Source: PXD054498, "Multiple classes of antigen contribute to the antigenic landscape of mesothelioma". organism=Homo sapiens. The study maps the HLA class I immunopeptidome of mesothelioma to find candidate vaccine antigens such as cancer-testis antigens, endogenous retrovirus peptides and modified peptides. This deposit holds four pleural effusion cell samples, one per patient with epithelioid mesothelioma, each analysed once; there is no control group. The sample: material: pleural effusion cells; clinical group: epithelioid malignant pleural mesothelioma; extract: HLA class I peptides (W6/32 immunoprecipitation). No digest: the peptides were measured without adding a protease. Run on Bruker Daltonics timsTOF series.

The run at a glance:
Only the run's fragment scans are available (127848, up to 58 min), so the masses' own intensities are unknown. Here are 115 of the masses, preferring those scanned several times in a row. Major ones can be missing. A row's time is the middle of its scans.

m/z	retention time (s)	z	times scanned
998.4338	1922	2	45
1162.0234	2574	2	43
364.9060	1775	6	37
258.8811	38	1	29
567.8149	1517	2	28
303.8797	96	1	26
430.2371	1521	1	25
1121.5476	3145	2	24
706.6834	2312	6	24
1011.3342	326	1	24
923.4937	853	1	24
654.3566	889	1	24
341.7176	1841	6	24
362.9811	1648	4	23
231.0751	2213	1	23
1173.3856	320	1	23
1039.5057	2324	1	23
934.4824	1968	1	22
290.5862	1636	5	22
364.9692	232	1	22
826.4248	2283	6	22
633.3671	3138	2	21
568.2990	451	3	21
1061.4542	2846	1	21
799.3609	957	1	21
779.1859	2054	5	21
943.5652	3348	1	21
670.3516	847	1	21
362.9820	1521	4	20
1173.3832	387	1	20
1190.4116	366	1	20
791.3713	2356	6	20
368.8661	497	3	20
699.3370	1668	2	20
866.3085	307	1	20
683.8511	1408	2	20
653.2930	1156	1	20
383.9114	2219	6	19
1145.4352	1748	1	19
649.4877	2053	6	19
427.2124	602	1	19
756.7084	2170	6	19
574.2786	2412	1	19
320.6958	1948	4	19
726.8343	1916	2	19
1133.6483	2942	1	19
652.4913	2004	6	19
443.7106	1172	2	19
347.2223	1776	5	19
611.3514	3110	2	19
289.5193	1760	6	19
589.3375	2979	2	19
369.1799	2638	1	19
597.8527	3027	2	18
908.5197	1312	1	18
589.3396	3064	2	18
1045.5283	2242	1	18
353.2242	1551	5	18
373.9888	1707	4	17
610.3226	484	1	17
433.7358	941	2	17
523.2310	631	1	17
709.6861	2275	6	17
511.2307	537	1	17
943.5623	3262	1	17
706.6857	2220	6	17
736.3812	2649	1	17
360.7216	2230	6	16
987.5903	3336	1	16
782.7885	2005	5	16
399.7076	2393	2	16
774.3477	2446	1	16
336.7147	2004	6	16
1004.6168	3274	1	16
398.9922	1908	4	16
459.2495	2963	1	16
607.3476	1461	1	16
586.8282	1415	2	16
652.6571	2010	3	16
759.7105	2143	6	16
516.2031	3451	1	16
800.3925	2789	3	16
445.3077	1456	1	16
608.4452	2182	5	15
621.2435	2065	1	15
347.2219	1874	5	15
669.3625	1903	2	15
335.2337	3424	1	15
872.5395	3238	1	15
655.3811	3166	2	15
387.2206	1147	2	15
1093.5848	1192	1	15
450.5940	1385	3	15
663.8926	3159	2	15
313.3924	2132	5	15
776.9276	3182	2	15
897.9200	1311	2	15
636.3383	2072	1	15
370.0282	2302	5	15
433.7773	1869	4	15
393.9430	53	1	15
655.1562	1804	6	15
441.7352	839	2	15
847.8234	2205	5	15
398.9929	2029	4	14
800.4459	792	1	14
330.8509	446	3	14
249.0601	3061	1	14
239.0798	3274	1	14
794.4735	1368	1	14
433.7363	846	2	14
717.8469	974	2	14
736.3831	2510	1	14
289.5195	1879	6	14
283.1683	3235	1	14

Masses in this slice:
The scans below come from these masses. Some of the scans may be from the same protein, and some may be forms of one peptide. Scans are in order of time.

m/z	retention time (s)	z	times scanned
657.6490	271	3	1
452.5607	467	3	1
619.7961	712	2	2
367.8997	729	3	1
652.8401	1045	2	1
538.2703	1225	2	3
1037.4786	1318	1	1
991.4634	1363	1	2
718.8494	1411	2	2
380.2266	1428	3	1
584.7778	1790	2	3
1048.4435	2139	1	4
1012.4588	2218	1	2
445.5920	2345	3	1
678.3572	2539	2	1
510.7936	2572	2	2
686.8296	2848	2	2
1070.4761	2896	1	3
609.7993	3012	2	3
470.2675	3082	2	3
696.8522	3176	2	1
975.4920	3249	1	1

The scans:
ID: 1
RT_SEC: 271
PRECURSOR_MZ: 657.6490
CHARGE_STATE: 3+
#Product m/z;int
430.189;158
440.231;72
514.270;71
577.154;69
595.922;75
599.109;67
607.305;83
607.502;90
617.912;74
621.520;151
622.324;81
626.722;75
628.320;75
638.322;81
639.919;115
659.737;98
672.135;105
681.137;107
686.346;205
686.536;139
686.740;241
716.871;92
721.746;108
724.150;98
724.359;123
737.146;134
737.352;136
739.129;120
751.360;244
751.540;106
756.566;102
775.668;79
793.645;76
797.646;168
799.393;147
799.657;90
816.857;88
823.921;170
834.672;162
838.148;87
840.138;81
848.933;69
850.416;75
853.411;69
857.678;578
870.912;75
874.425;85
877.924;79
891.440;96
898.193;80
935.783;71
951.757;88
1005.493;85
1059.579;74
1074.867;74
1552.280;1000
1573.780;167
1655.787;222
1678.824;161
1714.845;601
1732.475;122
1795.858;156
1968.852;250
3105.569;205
Peak assignments: none made
Proposed peptide: no peptide assigned

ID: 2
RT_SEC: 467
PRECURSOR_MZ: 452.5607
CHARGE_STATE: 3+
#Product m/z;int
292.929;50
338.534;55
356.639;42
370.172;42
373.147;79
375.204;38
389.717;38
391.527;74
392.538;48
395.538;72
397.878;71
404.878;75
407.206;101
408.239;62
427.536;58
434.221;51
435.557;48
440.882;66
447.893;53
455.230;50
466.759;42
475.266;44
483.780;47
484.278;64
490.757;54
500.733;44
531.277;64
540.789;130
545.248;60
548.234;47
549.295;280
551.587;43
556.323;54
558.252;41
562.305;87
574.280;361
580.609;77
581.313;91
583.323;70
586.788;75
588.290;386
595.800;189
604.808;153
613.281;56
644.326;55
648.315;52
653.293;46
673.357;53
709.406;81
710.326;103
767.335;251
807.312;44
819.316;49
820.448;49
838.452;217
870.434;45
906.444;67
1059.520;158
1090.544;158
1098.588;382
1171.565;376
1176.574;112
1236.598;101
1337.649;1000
Peak assignments: 581.31 = y4 | 709.41 = y5 +K | 838.45 = y6 +E | 483.78 = y7²⁺ +K | 549.30 = y8²⁺ +M | 595.80 = b9²⁺ | 820.45 = y6-H2O | 475.27 = y7-NH3²⁺ | 540.79 = y8-NH3²⁺ | 604.81 = y9-H2O²⁺ | 586.79 = b9-H2O²⁺
Proposed peptide: EEMKEKMRKF (confident, 99%)

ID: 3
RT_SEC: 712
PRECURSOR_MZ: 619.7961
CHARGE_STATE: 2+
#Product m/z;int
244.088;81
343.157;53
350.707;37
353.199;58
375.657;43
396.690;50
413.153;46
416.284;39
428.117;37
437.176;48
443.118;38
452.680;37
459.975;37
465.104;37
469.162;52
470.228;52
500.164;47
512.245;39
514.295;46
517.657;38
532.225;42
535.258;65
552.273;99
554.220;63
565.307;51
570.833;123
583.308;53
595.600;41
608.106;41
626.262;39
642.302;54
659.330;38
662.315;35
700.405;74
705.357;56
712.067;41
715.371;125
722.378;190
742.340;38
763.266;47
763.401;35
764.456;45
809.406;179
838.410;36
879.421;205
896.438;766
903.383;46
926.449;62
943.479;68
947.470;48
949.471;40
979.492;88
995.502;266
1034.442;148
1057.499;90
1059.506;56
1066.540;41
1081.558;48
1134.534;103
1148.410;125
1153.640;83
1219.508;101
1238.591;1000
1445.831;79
Peak assignments: 552.27 = y4 | 722.38 = y6 +GL | 809.41 = y7 +S | 896.44 = y8 +S | 995.50 = y9 +V | 244.09 = b2 +NE | 343.16 = b3 +V | 943.48 = b9 | 1057.50 = b10 +N | 705.36 = y6-NH3 | 396.69 = y7-NH3²⁺ | 879.42 = y8-NH3 | 926.45 = b9-NH3 | 1238.59 = precursor
Proposed peptide: NEVSSGLKQNY (confident, 99%)

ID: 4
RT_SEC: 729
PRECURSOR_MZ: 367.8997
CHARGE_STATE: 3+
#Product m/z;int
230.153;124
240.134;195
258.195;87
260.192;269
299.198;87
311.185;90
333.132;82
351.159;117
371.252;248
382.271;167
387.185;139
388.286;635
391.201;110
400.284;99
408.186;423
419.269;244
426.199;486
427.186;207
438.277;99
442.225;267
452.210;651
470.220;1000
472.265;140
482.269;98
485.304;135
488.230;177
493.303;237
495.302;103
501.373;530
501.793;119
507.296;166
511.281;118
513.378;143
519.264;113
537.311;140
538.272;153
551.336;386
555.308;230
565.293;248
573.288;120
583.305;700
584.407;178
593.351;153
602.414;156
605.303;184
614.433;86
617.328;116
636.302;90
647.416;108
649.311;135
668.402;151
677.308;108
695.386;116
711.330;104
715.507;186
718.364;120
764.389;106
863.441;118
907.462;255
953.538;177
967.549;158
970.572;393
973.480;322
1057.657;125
Peak assignments: 260.19 = y2 +KL | 388.29 = y3 +K | 501.37 = y4 +I | 715.51 = y6 +TI | 387.19 = b3 +EEK | 488.23 = b4 +T | 970.57 = b8 | 371.25 = y3-NH3 | 470.22 = b4-H2O | 583.31 = b5-H2O | 953.54 = b8-NH3 | 551.34 = precursor²⁺ | 472.27 = int. EKTI
Proposed peptide: EEKTIIKKL (confident, 99%)

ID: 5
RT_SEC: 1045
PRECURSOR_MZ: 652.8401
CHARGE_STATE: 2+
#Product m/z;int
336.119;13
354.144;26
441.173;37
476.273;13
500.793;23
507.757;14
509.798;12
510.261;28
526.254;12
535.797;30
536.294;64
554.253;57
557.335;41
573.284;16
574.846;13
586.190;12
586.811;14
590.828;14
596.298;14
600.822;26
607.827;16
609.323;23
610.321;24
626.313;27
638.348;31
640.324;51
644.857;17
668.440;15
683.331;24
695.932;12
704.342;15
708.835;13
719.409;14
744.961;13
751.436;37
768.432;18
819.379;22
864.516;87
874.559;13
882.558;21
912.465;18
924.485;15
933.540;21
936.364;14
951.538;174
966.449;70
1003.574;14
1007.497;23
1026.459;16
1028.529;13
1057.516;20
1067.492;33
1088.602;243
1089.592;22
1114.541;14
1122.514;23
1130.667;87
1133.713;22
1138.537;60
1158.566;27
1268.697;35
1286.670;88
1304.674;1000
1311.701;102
Peak assignments: 510.26 = y4 | 638.35 = y5 +K | 751.44 = y6 +I | 864.52 = y7 +I | 951.54 = y8 +S | 476.27 = y8²⁺ | 1088.60 = y9 +H | 609.32 = y10²⁺ +E | 354.14 = b3 +SEH | 441.17 = b4 +S | 554.25 = b5 +I | 1057.52 = b9 | 1158.57 = b10 +T | 933.54 = y8-H2O | 535.80 = y9-H2O²⁺ | 536.29 = y9-NH3²⁺ | 600.82 = y10-NH3²⁺ | 336.12 = b3-H2O | 526.25 = a5 | 1304.67 = precursor | 1089.59 = y9 iso1
Proposed peptide: SEHSIIKDFTK (confident, 99%)

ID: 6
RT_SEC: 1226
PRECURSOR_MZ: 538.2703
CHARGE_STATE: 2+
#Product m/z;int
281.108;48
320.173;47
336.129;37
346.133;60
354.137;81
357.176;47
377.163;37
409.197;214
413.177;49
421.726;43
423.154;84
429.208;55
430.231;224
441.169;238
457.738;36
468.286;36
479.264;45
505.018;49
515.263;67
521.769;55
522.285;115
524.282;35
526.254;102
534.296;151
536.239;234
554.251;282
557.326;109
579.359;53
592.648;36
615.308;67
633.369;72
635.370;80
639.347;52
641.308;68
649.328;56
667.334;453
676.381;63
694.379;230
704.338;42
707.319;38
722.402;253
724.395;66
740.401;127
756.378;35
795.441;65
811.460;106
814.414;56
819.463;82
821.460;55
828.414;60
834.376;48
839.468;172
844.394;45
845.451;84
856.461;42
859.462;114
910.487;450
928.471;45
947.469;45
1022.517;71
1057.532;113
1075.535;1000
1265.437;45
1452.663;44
Relative to scan 5, this peptide measures about 229.14 Da lighter. The peaks in common include that scan's b3, b4 and b5. Shifted by that mass: that scan's y6 to 522.29 (y4 here), y7 to 635.37 (y5 here), y8 to 722.40 (y6 here), y9 to 859.46 (y7 here).
Peak assignments: 281.11 = y2 +DF | 409.20 = y3 +K | 522.29 = y4 +I | 635.37 = y5 +I | 722.40 = y6 +S | 859.46 = y7 +H | 430.23 = y7²⁺ | 354.14 = b3 +SEH | 441.17 = b4 +S | 554.25 = b5 +I | 667.33 = b6 +I | 795.44 = b7 +K | 421.73 = y7-NH3²⁺ | 336.13 = b3-H2O | 423.15 = b4-H2O | 536.24 = b5-H2O | 649.33 = b6-H2O | 413.18 = a4 | 526.25 = a5 | 639.35 = a6 | 1075.54 = precursor
Proposed peptide: SEHSIIKDF (confident, 99%)

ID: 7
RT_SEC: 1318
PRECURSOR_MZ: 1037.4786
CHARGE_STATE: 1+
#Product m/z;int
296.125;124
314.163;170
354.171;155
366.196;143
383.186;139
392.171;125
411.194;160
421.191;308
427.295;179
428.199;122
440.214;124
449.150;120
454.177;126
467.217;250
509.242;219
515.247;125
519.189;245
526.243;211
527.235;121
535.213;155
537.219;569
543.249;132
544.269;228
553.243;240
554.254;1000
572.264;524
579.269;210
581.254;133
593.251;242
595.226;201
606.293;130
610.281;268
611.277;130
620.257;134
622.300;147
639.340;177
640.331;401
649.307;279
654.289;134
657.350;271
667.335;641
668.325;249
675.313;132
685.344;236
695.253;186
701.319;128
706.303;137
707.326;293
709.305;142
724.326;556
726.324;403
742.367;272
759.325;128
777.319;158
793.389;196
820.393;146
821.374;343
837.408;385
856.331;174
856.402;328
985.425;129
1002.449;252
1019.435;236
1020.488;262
Peak assignments: 296.13 = y2 +NY | 553.24 = y5 +SIG | 610.28 = y6 +G | 724.33 = y7 +N | 837.41 = y8 +L | 314.16 = b3 +AEL | 428.20 = b4 +N | 572.26 = b6 +GS | 685.34 = b7 +I | 742.37 = b8 +G | 856.40 = b9 +N | 593.25 = y6-NH3 | 706.30 = y7-H2O | 707.33 = y7-NH3 | 820.39 = y8-NH3 | 467.22 = b5-H2O | 554.25 = b6-H2O | 667.34 = b7-H2O | 668.33 = b7-NH3 | 544.27 = a6 | 657.35 = a7 | 1019.44 = precursor-H2O | 1020.49 = precursor-NH3 | 611.28 = y6 iso1
Proposed peptide: AELNGSIGNY (confident, 99%)

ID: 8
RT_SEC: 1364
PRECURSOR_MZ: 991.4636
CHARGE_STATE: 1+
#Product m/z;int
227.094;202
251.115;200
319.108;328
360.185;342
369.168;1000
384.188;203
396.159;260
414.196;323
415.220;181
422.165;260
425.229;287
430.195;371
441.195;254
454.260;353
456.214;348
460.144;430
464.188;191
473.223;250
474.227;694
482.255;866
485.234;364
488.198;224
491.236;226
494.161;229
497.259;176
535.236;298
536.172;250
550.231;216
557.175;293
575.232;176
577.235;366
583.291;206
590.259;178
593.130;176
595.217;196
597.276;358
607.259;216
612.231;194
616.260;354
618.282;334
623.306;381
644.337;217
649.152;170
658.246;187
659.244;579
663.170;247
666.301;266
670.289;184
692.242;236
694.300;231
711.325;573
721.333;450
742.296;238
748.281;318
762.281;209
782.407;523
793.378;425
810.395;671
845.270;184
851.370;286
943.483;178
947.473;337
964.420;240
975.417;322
Peak assignments: 396.16 = y3 +DVY | 623.31 = y5 +IN | 227.09 = b2 +PE | 369.17 = b4 +AA | 482.26 = b5 +I | 711.33 = b7 +ND | 810.40 = b8 +V | 694.30 = b7-NH3 | 793.38 = b8-NH3 | 454.26 = a5 | 782.41 = a8 | 414.20 = int. AIND
Proposed peptide: PEAAINDVY (confident, 98%)

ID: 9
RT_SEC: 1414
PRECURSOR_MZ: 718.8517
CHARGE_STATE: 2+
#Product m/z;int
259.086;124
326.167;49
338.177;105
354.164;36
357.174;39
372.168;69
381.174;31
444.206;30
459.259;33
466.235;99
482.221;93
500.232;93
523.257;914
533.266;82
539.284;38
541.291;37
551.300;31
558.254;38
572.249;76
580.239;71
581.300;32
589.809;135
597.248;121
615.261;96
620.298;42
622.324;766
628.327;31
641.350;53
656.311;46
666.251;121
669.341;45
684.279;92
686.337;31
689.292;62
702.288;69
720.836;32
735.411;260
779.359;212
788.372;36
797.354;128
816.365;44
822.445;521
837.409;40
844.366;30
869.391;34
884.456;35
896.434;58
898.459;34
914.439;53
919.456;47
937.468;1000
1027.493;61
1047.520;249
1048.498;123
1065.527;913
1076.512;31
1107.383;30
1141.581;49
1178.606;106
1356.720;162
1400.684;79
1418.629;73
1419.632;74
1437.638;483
Peak assignments: 338.18 = y2 +RY | 466.24 = y3 +Q | 523.26 = y4 +G | 622.32 = y5 +V | 735.41 = y6 +L | 822.45 = y7 +S | 937.47 = y8 +D | 1065.53 = y9 +Q | 533.27 = y9²⁺ | 1178.61 = y10 +I | 589.81 = y10²⁺ | 259.09 = b2 +EE | 372.17 = b3 +I | 500.23 = b4 +Q | 615.26 = b5 +D | 702.29 = b6 +S | 914.44 = b8 +LV | 919.46 = y8-H2O | 1047.52 = y9-H2O | 1048.50 = y9-NH3 | 581.30 = y10-NH3²⁺ | 354.16 = b3-H2O | 482.22 = b4-H2O | 597.25 = b5-H2O | 684.28 = b6-H2O | 797.35 = b7-H2O | 896.43 = b8-H2O | 357.17 = int. IQD | 444.21 = int. IQDS
Proposed peptide: EEIQDSLVGQRY (confident, 99%)

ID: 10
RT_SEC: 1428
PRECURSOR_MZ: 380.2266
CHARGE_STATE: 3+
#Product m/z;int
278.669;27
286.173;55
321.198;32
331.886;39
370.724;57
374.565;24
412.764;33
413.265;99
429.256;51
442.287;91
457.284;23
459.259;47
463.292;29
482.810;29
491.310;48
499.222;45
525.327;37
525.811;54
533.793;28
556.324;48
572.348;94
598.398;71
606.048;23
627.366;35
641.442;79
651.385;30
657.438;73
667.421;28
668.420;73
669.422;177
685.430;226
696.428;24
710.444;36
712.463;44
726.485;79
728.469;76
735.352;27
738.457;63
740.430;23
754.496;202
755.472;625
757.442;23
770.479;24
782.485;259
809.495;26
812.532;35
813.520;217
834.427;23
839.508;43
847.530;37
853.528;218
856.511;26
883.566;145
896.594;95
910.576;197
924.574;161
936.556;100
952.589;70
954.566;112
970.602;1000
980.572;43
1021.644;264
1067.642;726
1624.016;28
Peak assignments: none made
Proposed peptide: no reliable match

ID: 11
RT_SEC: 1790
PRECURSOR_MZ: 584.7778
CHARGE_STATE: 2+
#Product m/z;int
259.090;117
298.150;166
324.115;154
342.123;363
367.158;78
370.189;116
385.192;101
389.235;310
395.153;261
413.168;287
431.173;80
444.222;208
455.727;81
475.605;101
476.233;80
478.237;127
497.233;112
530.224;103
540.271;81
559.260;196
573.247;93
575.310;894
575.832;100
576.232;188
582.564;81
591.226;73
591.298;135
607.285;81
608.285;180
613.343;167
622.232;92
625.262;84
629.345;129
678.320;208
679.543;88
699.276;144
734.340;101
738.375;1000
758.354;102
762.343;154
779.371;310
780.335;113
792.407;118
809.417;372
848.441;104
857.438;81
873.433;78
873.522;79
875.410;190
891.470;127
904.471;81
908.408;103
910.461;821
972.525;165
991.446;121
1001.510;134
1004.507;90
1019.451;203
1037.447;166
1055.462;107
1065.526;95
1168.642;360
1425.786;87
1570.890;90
Peak assignments: 389.24 = y3 +KEL | 575.31 = y4 +W | 738.38 = y5 +Y | 809.42 = y6 +A | 910.46 = y7 +T | 455.73 = y7²⁺ | 259.09 = b2 +EE | 431.17 = b4 +TA | 908.41 = b7 +YWK | 1037.45 = b8 +E | 342.12 = b3-H2O | 413.17 = b4-H2O | 576.23 = b5-H2O | 1019.45 = b8-H2O | 444.22 = int. WKE | 478.24 = int. YWK | 607.29 = int. YWKE
Proposed peptide: EETAYWKEL (probable, 95%)

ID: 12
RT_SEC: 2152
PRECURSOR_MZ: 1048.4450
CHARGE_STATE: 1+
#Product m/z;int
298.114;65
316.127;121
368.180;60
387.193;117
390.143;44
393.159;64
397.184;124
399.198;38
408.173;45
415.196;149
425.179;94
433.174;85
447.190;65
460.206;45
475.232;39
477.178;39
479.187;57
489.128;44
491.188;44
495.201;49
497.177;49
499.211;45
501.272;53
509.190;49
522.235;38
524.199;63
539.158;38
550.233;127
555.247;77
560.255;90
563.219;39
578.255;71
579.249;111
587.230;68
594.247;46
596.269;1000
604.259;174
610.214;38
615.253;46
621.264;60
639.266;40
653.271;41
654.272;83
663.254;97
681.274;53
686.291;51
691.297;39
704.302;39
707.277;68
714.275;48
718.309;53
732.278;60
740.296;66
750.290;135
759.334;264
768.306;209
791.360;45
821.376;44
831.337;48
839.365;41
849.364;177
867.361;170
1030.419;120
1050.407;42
Peak assignments: 368.18 = y3 +SVY | 499.21 = y4 +M | 596.27 = y5 +P | 759.33 = y6 +Y | 550.23 = b5 | 681.27 = b6 +M | 768.31 = b7 +S | 867.36 = b8 +V | 578.26 = y5-H2O | 663.25 = b6-H2O | 750.29 = b7-H2O | 849.36 = b8-H2O | 522.24 = a5 | 653.27 = a6 | 839.37 = a8 | 1030.42 = precursor-H2O | 316.13 = int. PMS | 415.20 = int. PMSV | 479.19 = int. YPMS
Proposed peptide: GTMYPMSVY (confident, 99%)

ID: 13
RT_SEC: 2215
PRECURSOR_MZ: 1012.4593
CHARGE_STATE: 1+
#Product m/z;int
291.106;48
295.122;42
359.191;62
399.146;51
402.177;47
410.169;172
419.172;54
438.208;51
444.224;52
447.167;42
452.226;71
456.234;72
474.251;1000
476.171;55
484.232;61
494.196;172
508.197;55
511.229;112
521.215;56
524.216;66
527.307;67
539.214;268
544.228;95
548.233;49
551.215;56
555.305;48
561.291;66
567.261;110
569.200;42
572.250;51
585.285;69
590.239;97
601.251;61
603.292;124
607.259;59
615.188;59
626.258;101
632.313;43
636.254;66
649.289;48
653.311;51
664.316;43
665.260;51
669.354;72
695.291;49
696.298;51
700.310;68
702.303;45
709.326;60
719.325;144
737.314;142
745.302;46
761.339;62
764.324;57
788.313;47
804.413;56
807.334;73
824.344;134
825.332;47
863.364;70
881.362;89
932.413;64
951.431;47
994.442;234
Peak assignments: 474.25 = y5 | 603.29 = y6 +E | 410.17 = b3 +FFD | 539.21 = b4 +E | 636.25 = b5 +P | 737.31 = b6 +T | 824.34 = b7 +S | 881.36 = b8 +G | 359.19 = y4-H2O | 456.23 = y5-H2O | 585.29 = y6-H2O | 700.31 = y7-H2O | 521.22 = b4-H2O | 863.36 = b8-H2O | 994.44 = precursor-H2O
Proposed peptide: FFDEPTSGL (confident, 99%)

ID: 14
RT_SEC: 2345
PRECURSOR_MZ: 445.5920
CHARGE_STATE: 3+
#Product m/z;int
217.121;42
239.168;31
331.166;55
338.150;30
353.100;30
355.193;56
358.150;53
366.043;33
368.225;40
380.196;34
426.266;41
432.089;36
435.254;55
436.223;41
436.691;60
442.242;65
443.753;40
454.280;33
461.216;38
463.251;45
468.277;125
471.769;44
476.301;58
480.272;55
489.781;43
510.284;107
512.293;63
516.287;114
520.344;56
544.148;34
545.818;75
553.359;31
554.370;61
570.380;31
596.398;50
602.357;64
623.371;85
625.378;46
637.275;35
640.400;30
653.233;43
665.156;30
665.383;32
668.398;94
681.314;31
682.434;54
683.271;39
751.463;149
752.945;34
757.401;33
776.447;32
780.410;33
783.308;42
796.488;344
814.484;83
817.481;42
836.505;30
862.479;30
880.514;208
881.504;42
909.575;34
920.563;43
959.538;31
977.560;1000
Peak assignments: 510.28 = y4 | 623.37 = y5 +L | 751.46 = y6 +K | 880.51 = y7 +E | 977.56 = y8 +P | 545.82 = y9²⁺ +L | 602.36 = y10²⁺ +L | 862.48 = y7-H2O | 959.54 = y8-H2O | 480.27 = y8-H2O²⁺ | 920.56 = b8-H2O | 355.19 = int. PEK | 468.28 = int. LPEK | 668.40 = int. PEKLIS | 881.50 = y7 iso1
Proposed peptide: MLLPEKLISKY (confident, 99%)

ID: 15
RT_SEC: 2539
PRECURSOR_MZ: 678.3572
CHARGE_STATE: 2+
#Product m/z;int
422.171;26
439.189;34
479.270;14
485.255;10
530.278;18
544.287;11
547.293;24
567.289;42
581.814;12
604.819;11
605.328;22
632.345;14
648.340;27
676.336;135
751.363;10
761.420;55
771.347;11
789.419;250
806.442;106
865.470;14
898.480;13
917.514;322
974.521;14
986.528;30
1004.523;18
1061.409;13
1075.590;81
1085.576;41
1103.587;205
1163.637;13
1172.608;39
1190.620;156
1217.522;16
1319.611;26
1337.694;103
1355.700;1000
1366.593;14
Peak assignments: 439.19 = y3 +WSF | 567.29 = y4 +K | 547.29 = b4 | 676.34 = b5 +E | 789.42 = b6 +L | 917.51 = b7 +K | 1103.59 = b8 +W | 1190.62 = b9 +S | 1085.58 = b8-H2O | 1172.61 = b9-H2O | 648.34 = a5 | 761.42 = a6 | 1075.59 = a8 | 1355.70 = precursor
Proposed peptide: RYLNELKWSF (confident, 99%)

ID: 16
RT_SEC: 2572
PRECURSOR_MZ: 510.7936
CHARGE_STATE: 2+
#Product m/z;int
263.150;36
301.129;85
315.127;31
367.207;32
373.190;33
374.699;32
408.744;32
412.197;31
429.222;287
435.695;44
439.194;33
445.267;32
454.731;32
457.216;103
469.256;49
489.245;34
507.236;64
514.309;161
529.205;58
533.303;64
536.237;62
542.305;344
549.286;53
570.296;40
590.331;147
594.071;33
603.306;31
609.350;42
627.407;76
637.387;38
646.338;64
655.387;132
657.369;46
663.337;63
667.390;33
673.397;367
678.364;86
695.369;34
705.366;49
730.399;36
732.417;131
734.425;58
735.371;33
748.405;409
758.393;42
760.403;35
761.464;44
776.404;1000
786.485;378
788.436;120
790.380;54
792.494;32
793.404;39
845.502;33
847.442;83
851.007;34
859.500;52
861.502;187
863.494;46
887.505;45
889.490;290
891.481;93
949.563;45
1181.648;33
Peak assignments: 673.40 = y6 | 786.49 = y7 +I | 949.56 = y8 +Y | 533.30 = b5 | 590.33 = b6 +G | 776.40 = b7 +W | 889.49 = b8 +I | 758.39 = b7-H2O | 748.41 = a7 | 861.50 = a8 | 301.13 = int. GGW | 429.22 = int. KGGW
Proposed peptide: AYIKGGWIL (confident, 98%)

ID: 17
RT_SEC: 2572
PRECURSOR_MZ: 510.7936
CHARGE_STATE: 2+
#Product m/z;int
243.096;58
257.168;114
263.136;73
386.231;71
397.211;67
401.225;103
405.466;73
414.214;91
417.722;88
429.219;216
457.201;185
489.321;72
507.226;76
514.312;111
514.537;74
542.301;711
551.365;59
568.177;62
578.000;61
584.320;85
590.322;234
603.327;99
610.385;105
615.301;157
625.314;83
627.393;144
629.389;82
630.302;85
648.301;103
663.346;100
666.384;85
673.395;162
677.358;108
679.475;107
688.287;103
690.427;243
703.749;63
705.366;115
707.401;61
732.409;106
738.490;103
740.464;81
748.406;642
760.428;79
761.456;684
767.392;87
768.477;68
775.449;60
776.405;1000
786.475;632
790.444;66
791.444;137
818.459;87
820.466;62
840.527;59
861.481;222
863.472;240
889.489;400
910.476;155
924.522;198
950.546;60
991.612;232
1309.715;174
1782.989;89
The same precursor as scan 16 and at about the same time. The peaks in common include that scan's b6, b7, b8, y6 and y7.
Peak assignments: 673.40 = y6 | 786.48 = y7 +I | 590.32 = b6 | 776.41 = b7 +W | 889.49 = b8 +I | 748.41 = a7 | 861.48 = a8 | 414.21 = int. GGWI | 429.22 = int. KGGW
Proposed peptide: AYIKGGWIL (confident, 99%)

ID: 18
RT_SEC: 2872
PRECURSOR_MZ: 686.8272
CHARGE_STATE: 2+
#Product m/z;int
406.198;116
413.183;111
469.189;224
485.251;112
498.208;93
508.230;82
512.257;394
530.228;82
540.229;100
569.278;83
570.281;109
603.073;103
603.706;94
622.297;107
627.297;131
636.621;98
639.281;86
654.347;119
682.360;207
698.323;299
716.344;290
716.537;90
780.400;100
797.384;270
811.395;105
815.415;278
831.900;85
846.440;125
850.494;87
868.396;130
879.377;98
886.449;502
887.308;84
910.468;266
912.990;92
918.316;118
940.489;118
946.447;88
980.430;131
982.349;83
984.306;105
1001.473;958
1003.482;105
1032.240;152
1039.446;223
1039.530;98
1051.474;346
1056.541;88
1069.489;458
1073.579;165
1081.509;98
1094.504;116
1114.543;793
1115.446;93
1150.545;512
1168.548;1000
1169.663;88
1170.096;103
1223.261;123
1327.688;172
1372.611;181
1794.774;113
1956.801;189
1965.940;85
Peak assignments: 569.28 = y5 | 716.34 = y6 +F | 815.42 = y7 +V | 886.45 = y8 +A | 1001.47 = y9 +D | 1114.54 = y10 +I | 622.30 = y11²⁺ +E | 1069.49 = b10 | 1168.55 = b11 +V | 469.19 = b4-H2O | 540.23 = b5-H2O | 639.28 = b6-H2O | 980.43 = b9-H2O | 1051.47 = b10-H2O | 1150.55 = b11-H2O | 413.18 = int. FHGA
Proposed peptide: EEIDAVFHGAVW (confident, 99%)

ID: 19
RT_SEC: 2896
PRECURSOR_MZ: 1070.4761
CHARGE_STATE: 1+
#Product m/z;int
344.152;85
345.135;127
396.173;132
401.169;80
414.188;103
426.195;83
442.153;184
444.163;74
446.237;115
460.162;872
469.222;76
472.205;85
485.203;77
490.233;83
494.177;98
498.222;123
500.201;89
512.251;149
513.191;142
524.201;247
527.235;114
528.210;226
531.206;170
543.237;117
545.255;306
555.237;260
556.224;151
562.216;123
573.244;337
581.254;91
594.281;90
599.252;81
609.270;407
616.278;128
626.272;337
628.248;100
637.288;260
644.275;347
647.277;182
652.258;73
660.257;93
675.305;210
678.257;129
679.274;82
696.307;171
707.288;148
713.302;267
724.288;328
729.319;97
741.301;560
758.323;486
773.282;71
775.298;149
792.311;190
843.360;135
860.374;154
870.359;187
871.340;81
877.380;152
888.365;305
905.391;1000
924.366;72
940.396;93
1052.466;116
Peak assignments: 498.22 = y4 | 345.14 = b3 +TEN | 460.16 = b4 +D | 573.24 = b5 +I | 644.28 = b6 +A | 758.32 = b7 +N | 905.39 = b8 +F | 594.28 = y5-NH3 | 442.15 = b4-H2O | 555.24 = b5-H2O | 556.22 = b5-NH3 | 626.27 = b6-H2O | 741.30 = b7-NH3 | 888.37 = b8-NH3 | 545.26 = a5 | 616.28 = a6 | 1052.47 = precursor-H2O | 414.19 = int. NDIA | 446.24 = int. IANF | 472.21 = int. ENDI
Proposed peptide: TENDIANFF (confident, 99%)

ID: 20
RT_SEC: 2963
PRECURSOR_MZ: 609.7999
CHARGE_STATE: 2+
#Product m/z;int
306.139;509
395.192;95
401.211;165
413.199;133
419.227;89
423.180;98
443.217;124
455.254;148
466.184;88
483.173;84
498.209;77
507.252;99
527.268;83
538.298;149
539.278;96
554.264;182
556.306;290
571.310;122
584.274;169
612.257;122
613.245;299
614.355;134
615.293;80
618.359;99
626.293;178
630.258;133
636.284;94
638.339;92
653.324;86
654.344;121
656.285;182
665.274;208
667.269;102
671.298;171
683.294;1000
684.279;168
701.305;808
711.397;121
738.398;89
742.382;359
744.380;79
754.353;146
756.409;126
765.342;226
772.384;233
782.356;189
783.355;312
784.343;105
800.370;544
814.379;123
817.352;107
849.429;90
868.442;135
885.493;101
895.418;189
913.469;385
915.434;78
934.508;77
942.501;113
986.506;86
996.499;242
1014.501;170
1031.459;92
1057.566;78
Peak assignments: 306.14 = y2 +TW | 419.23 = y3 +L | 630.26 = b6 | 701.31 = b7 +A | 800.37 = b8 +V | 913.47 = b9 +L | 1014.50 = b10 +T | 401.21 = y3-H2O | 571.31 = y5-H2O | 742.38 = y7-H2O | 942.50 = y9-H2O | 498.21 = b5-H2O | 612.26 = b6-H2O | 613.25 = b6-NH3 | 683.29 = b7-H2O | 684.28 = b7-NH3 | 782.36 = b8-H2O | 783.36 = b8-NH3 | 895.42 = b9-H2O | 996.50 = b10-H2O | 772.38 = a8 | 986.51 = a10
Proposed peptide: EESIGNAVLTW (confident, 99%)

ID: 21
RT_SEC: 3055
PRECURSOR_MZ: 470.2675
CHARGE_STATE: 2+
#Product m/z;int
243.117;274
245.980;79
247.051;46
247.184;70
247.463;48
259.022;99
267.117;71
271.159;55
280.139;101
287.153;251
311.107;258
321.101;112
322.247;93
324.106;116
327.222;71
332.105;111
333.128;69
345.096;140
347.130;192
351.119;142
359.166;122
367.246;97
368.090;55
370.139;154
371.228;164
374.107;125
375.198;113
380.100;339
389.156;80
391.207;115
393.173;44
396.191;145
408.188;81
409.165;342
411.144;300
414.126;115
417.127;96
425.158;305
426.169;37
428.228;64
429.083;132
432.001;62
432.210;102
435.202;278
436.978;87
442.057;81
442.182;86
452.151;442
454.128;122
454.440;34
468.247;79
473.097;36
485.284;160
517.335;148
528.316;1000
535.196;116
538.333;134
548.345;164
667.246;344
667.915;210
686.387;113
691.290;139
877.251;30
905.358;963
Peak assignments: none made
Proposed peptide: no reliable match

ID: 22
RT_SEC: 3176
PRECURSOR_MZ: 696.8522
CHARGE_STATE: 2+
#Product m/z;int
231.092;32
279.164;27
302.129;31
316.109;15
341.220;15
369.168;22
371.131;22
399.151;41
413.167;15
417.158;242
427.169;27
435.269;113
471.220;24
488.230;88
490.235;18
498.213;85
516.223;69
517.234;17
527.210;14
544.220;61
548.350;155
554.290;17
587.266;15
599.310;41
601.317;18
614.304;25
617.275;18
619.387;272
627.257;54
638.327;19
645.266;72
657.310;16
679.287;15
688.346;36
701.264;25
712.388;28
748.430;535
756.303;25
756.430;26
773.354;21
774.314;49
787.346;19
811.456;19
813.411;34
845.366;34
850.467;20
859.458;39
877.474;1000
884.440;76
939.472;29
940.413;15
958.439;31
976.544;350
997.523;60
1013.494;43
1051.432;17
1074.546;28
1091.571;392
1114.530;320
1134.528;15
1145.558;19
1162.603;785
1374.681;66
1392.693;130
Peak assignments: 279.16 = y2 +LF | 435.27 = y3 +R | 548.35 = y4 +L | 619.39 = y5 +A | 748.43 = y6 +E | 877.47 = y7 +E | 976.54 = y8 +V | 1091.57 = y9 +D | 1162.60 = y10 +A | 231.09 = b2 +TE | 302.13 = b3 +A | 417.16 = b4 +D | 516.22 = b5 +V | 645.27 = b6 +E | 774.31 = b7 +E | 845.37 = b8 +A | 958.44 = b9 +L | 1114.53 = b10 +R | 614.30 = b11²⁺ +L | 859.46 = y7-H2O | 1074.55 = y9-NH3 | 1145.56 = y10-NH3 | 399.15 = b4-H2O | 498.21 = b5-H2O | 627.26 = b6-H2O | 756.30 = b7-H2O | 940.41 = b9-H2O | 488.23 = a5 | 617.28 = a6 | 688.35 = precursor-NH3²⁺ | 1392.69 = precursor | 316.11 = int. EAD | 517.23 = b5 iso1
Proposed peptide: TEADVEEALRLF (confident, 99%)

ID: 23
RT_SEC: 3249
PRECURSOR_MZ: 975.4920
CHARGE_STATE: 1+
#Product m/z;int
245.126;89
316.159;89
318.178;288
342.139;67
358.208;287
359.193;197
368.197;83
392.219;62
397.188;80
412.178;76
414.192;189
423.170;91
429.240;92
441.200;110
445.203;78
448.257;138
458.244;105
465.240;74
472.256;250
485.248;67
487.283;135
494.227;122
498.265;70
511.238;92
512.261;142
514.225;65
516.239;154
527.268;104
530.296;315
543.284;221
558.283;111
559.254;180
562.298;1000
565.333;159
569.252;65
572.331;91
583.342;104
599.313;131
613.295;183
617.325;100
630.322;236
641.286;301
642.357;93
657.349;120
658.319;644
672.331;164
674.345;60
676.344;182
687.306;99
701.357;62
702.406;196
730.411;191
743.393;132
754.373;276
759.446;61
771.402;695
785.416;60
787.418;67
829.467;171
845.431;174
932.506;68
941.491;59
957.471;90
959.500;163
Peak assignments: 318.18 = y2 +LW | 465.24 = y3 +F | 562.30 = y4 +P | 676.34 = y5 +N | 414.19 = b4 | 511.24 = b5 +P | 658.32 = b6 +F | 771.40 = b7 +L | 494.23 = b5-NH3 | 641.29 = b6-NH3 | 754.37 = b7-NH3 | 630.32 = a6 | 743.39 = a7 | 957.47 = precursor-H2O | 358.21 = int. PFL | 472.26 = int. NPFL
Proposed peptide: AEVNPFLW (confident, 99%)

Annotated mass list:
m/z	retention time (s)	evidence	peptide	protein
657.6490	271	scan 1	unassigned	-
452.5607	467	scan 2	EEMKEKMRKF	GOLGB1
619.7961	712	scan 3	NEVSSGLKQNY	GOLGB1
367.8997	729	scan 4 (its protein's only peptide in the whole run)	EEKTIIKKL	RILPL2 (rests on one peptide)
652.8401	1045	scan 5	SEHSIIKDFTK	MCM5
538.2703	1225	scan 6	SEHSIIKDF	MCM5
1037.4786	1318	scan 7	AELNGSIGNY	GOLGB1
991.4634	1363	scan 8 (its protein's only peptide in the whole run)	PEAAINDVY	KPNB1 (rests on one peptide)
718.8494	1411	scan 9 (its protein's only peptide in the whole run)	EEIQDSLVGQRY	MARK2 (rests on one peptide)
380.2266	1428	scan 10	unassigned	-
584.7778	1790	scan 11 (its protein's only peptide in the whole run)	EETAYWKEL	NDEL1 (rests on one peptide)
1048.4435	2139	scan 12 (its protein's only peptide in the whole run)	GTMYPMSVY	SLC30A6 (rests on one peptide)
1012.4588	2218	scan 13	FFDEPTSGL	ABCG1 (or a close relative)
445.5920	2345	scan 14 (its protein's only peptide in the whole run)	MLLPEKLISKY	OTULIN (rests on one peptide)
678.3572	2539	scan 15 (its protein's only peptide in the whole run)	RYLNELKWSF	HDAC11 (rests on one peptide)
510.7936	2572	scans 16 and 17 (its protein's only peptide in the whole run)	AYIKGGWIL	TTC39C (rests on one peptide)
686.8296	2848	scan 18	EEIDAVFHGAVW	UTP20
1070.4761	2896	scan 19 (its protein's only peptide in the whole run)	TENDIANFF	HNRNPH3 (rests on one peptide)
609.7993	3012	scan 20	EESIGNAVLTW	TBC1D14
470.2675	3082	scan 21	unassigned	-
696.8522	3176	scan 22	TEADVEEALRLF	MCM5
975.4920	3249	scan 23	AEVNPFLW	ABCG1

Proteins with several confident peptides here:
- Scans 2, 3 and 7: 3 peptides of Golgin subfamily B member 1 (GOLGB1, Q14789). These scans cover residues 953-963, 1672-1681 and 1931-1940 of its 3259 residues.
- Scans 5, 6 and 22: 3 peptides of DNA replication licensing factor MCM5 (MCM5, P33992). These scans cover residues 633-644 and 690-700 of its 734 residues.
- Scans 13 and 23: 2 peptides of ATP-binding cassette sub-family G member 1 (ABCG1, P45844). These scans cover residues 239-247 and 361-368 of its 678 residues. 1 of the peptides could also come from a close relative.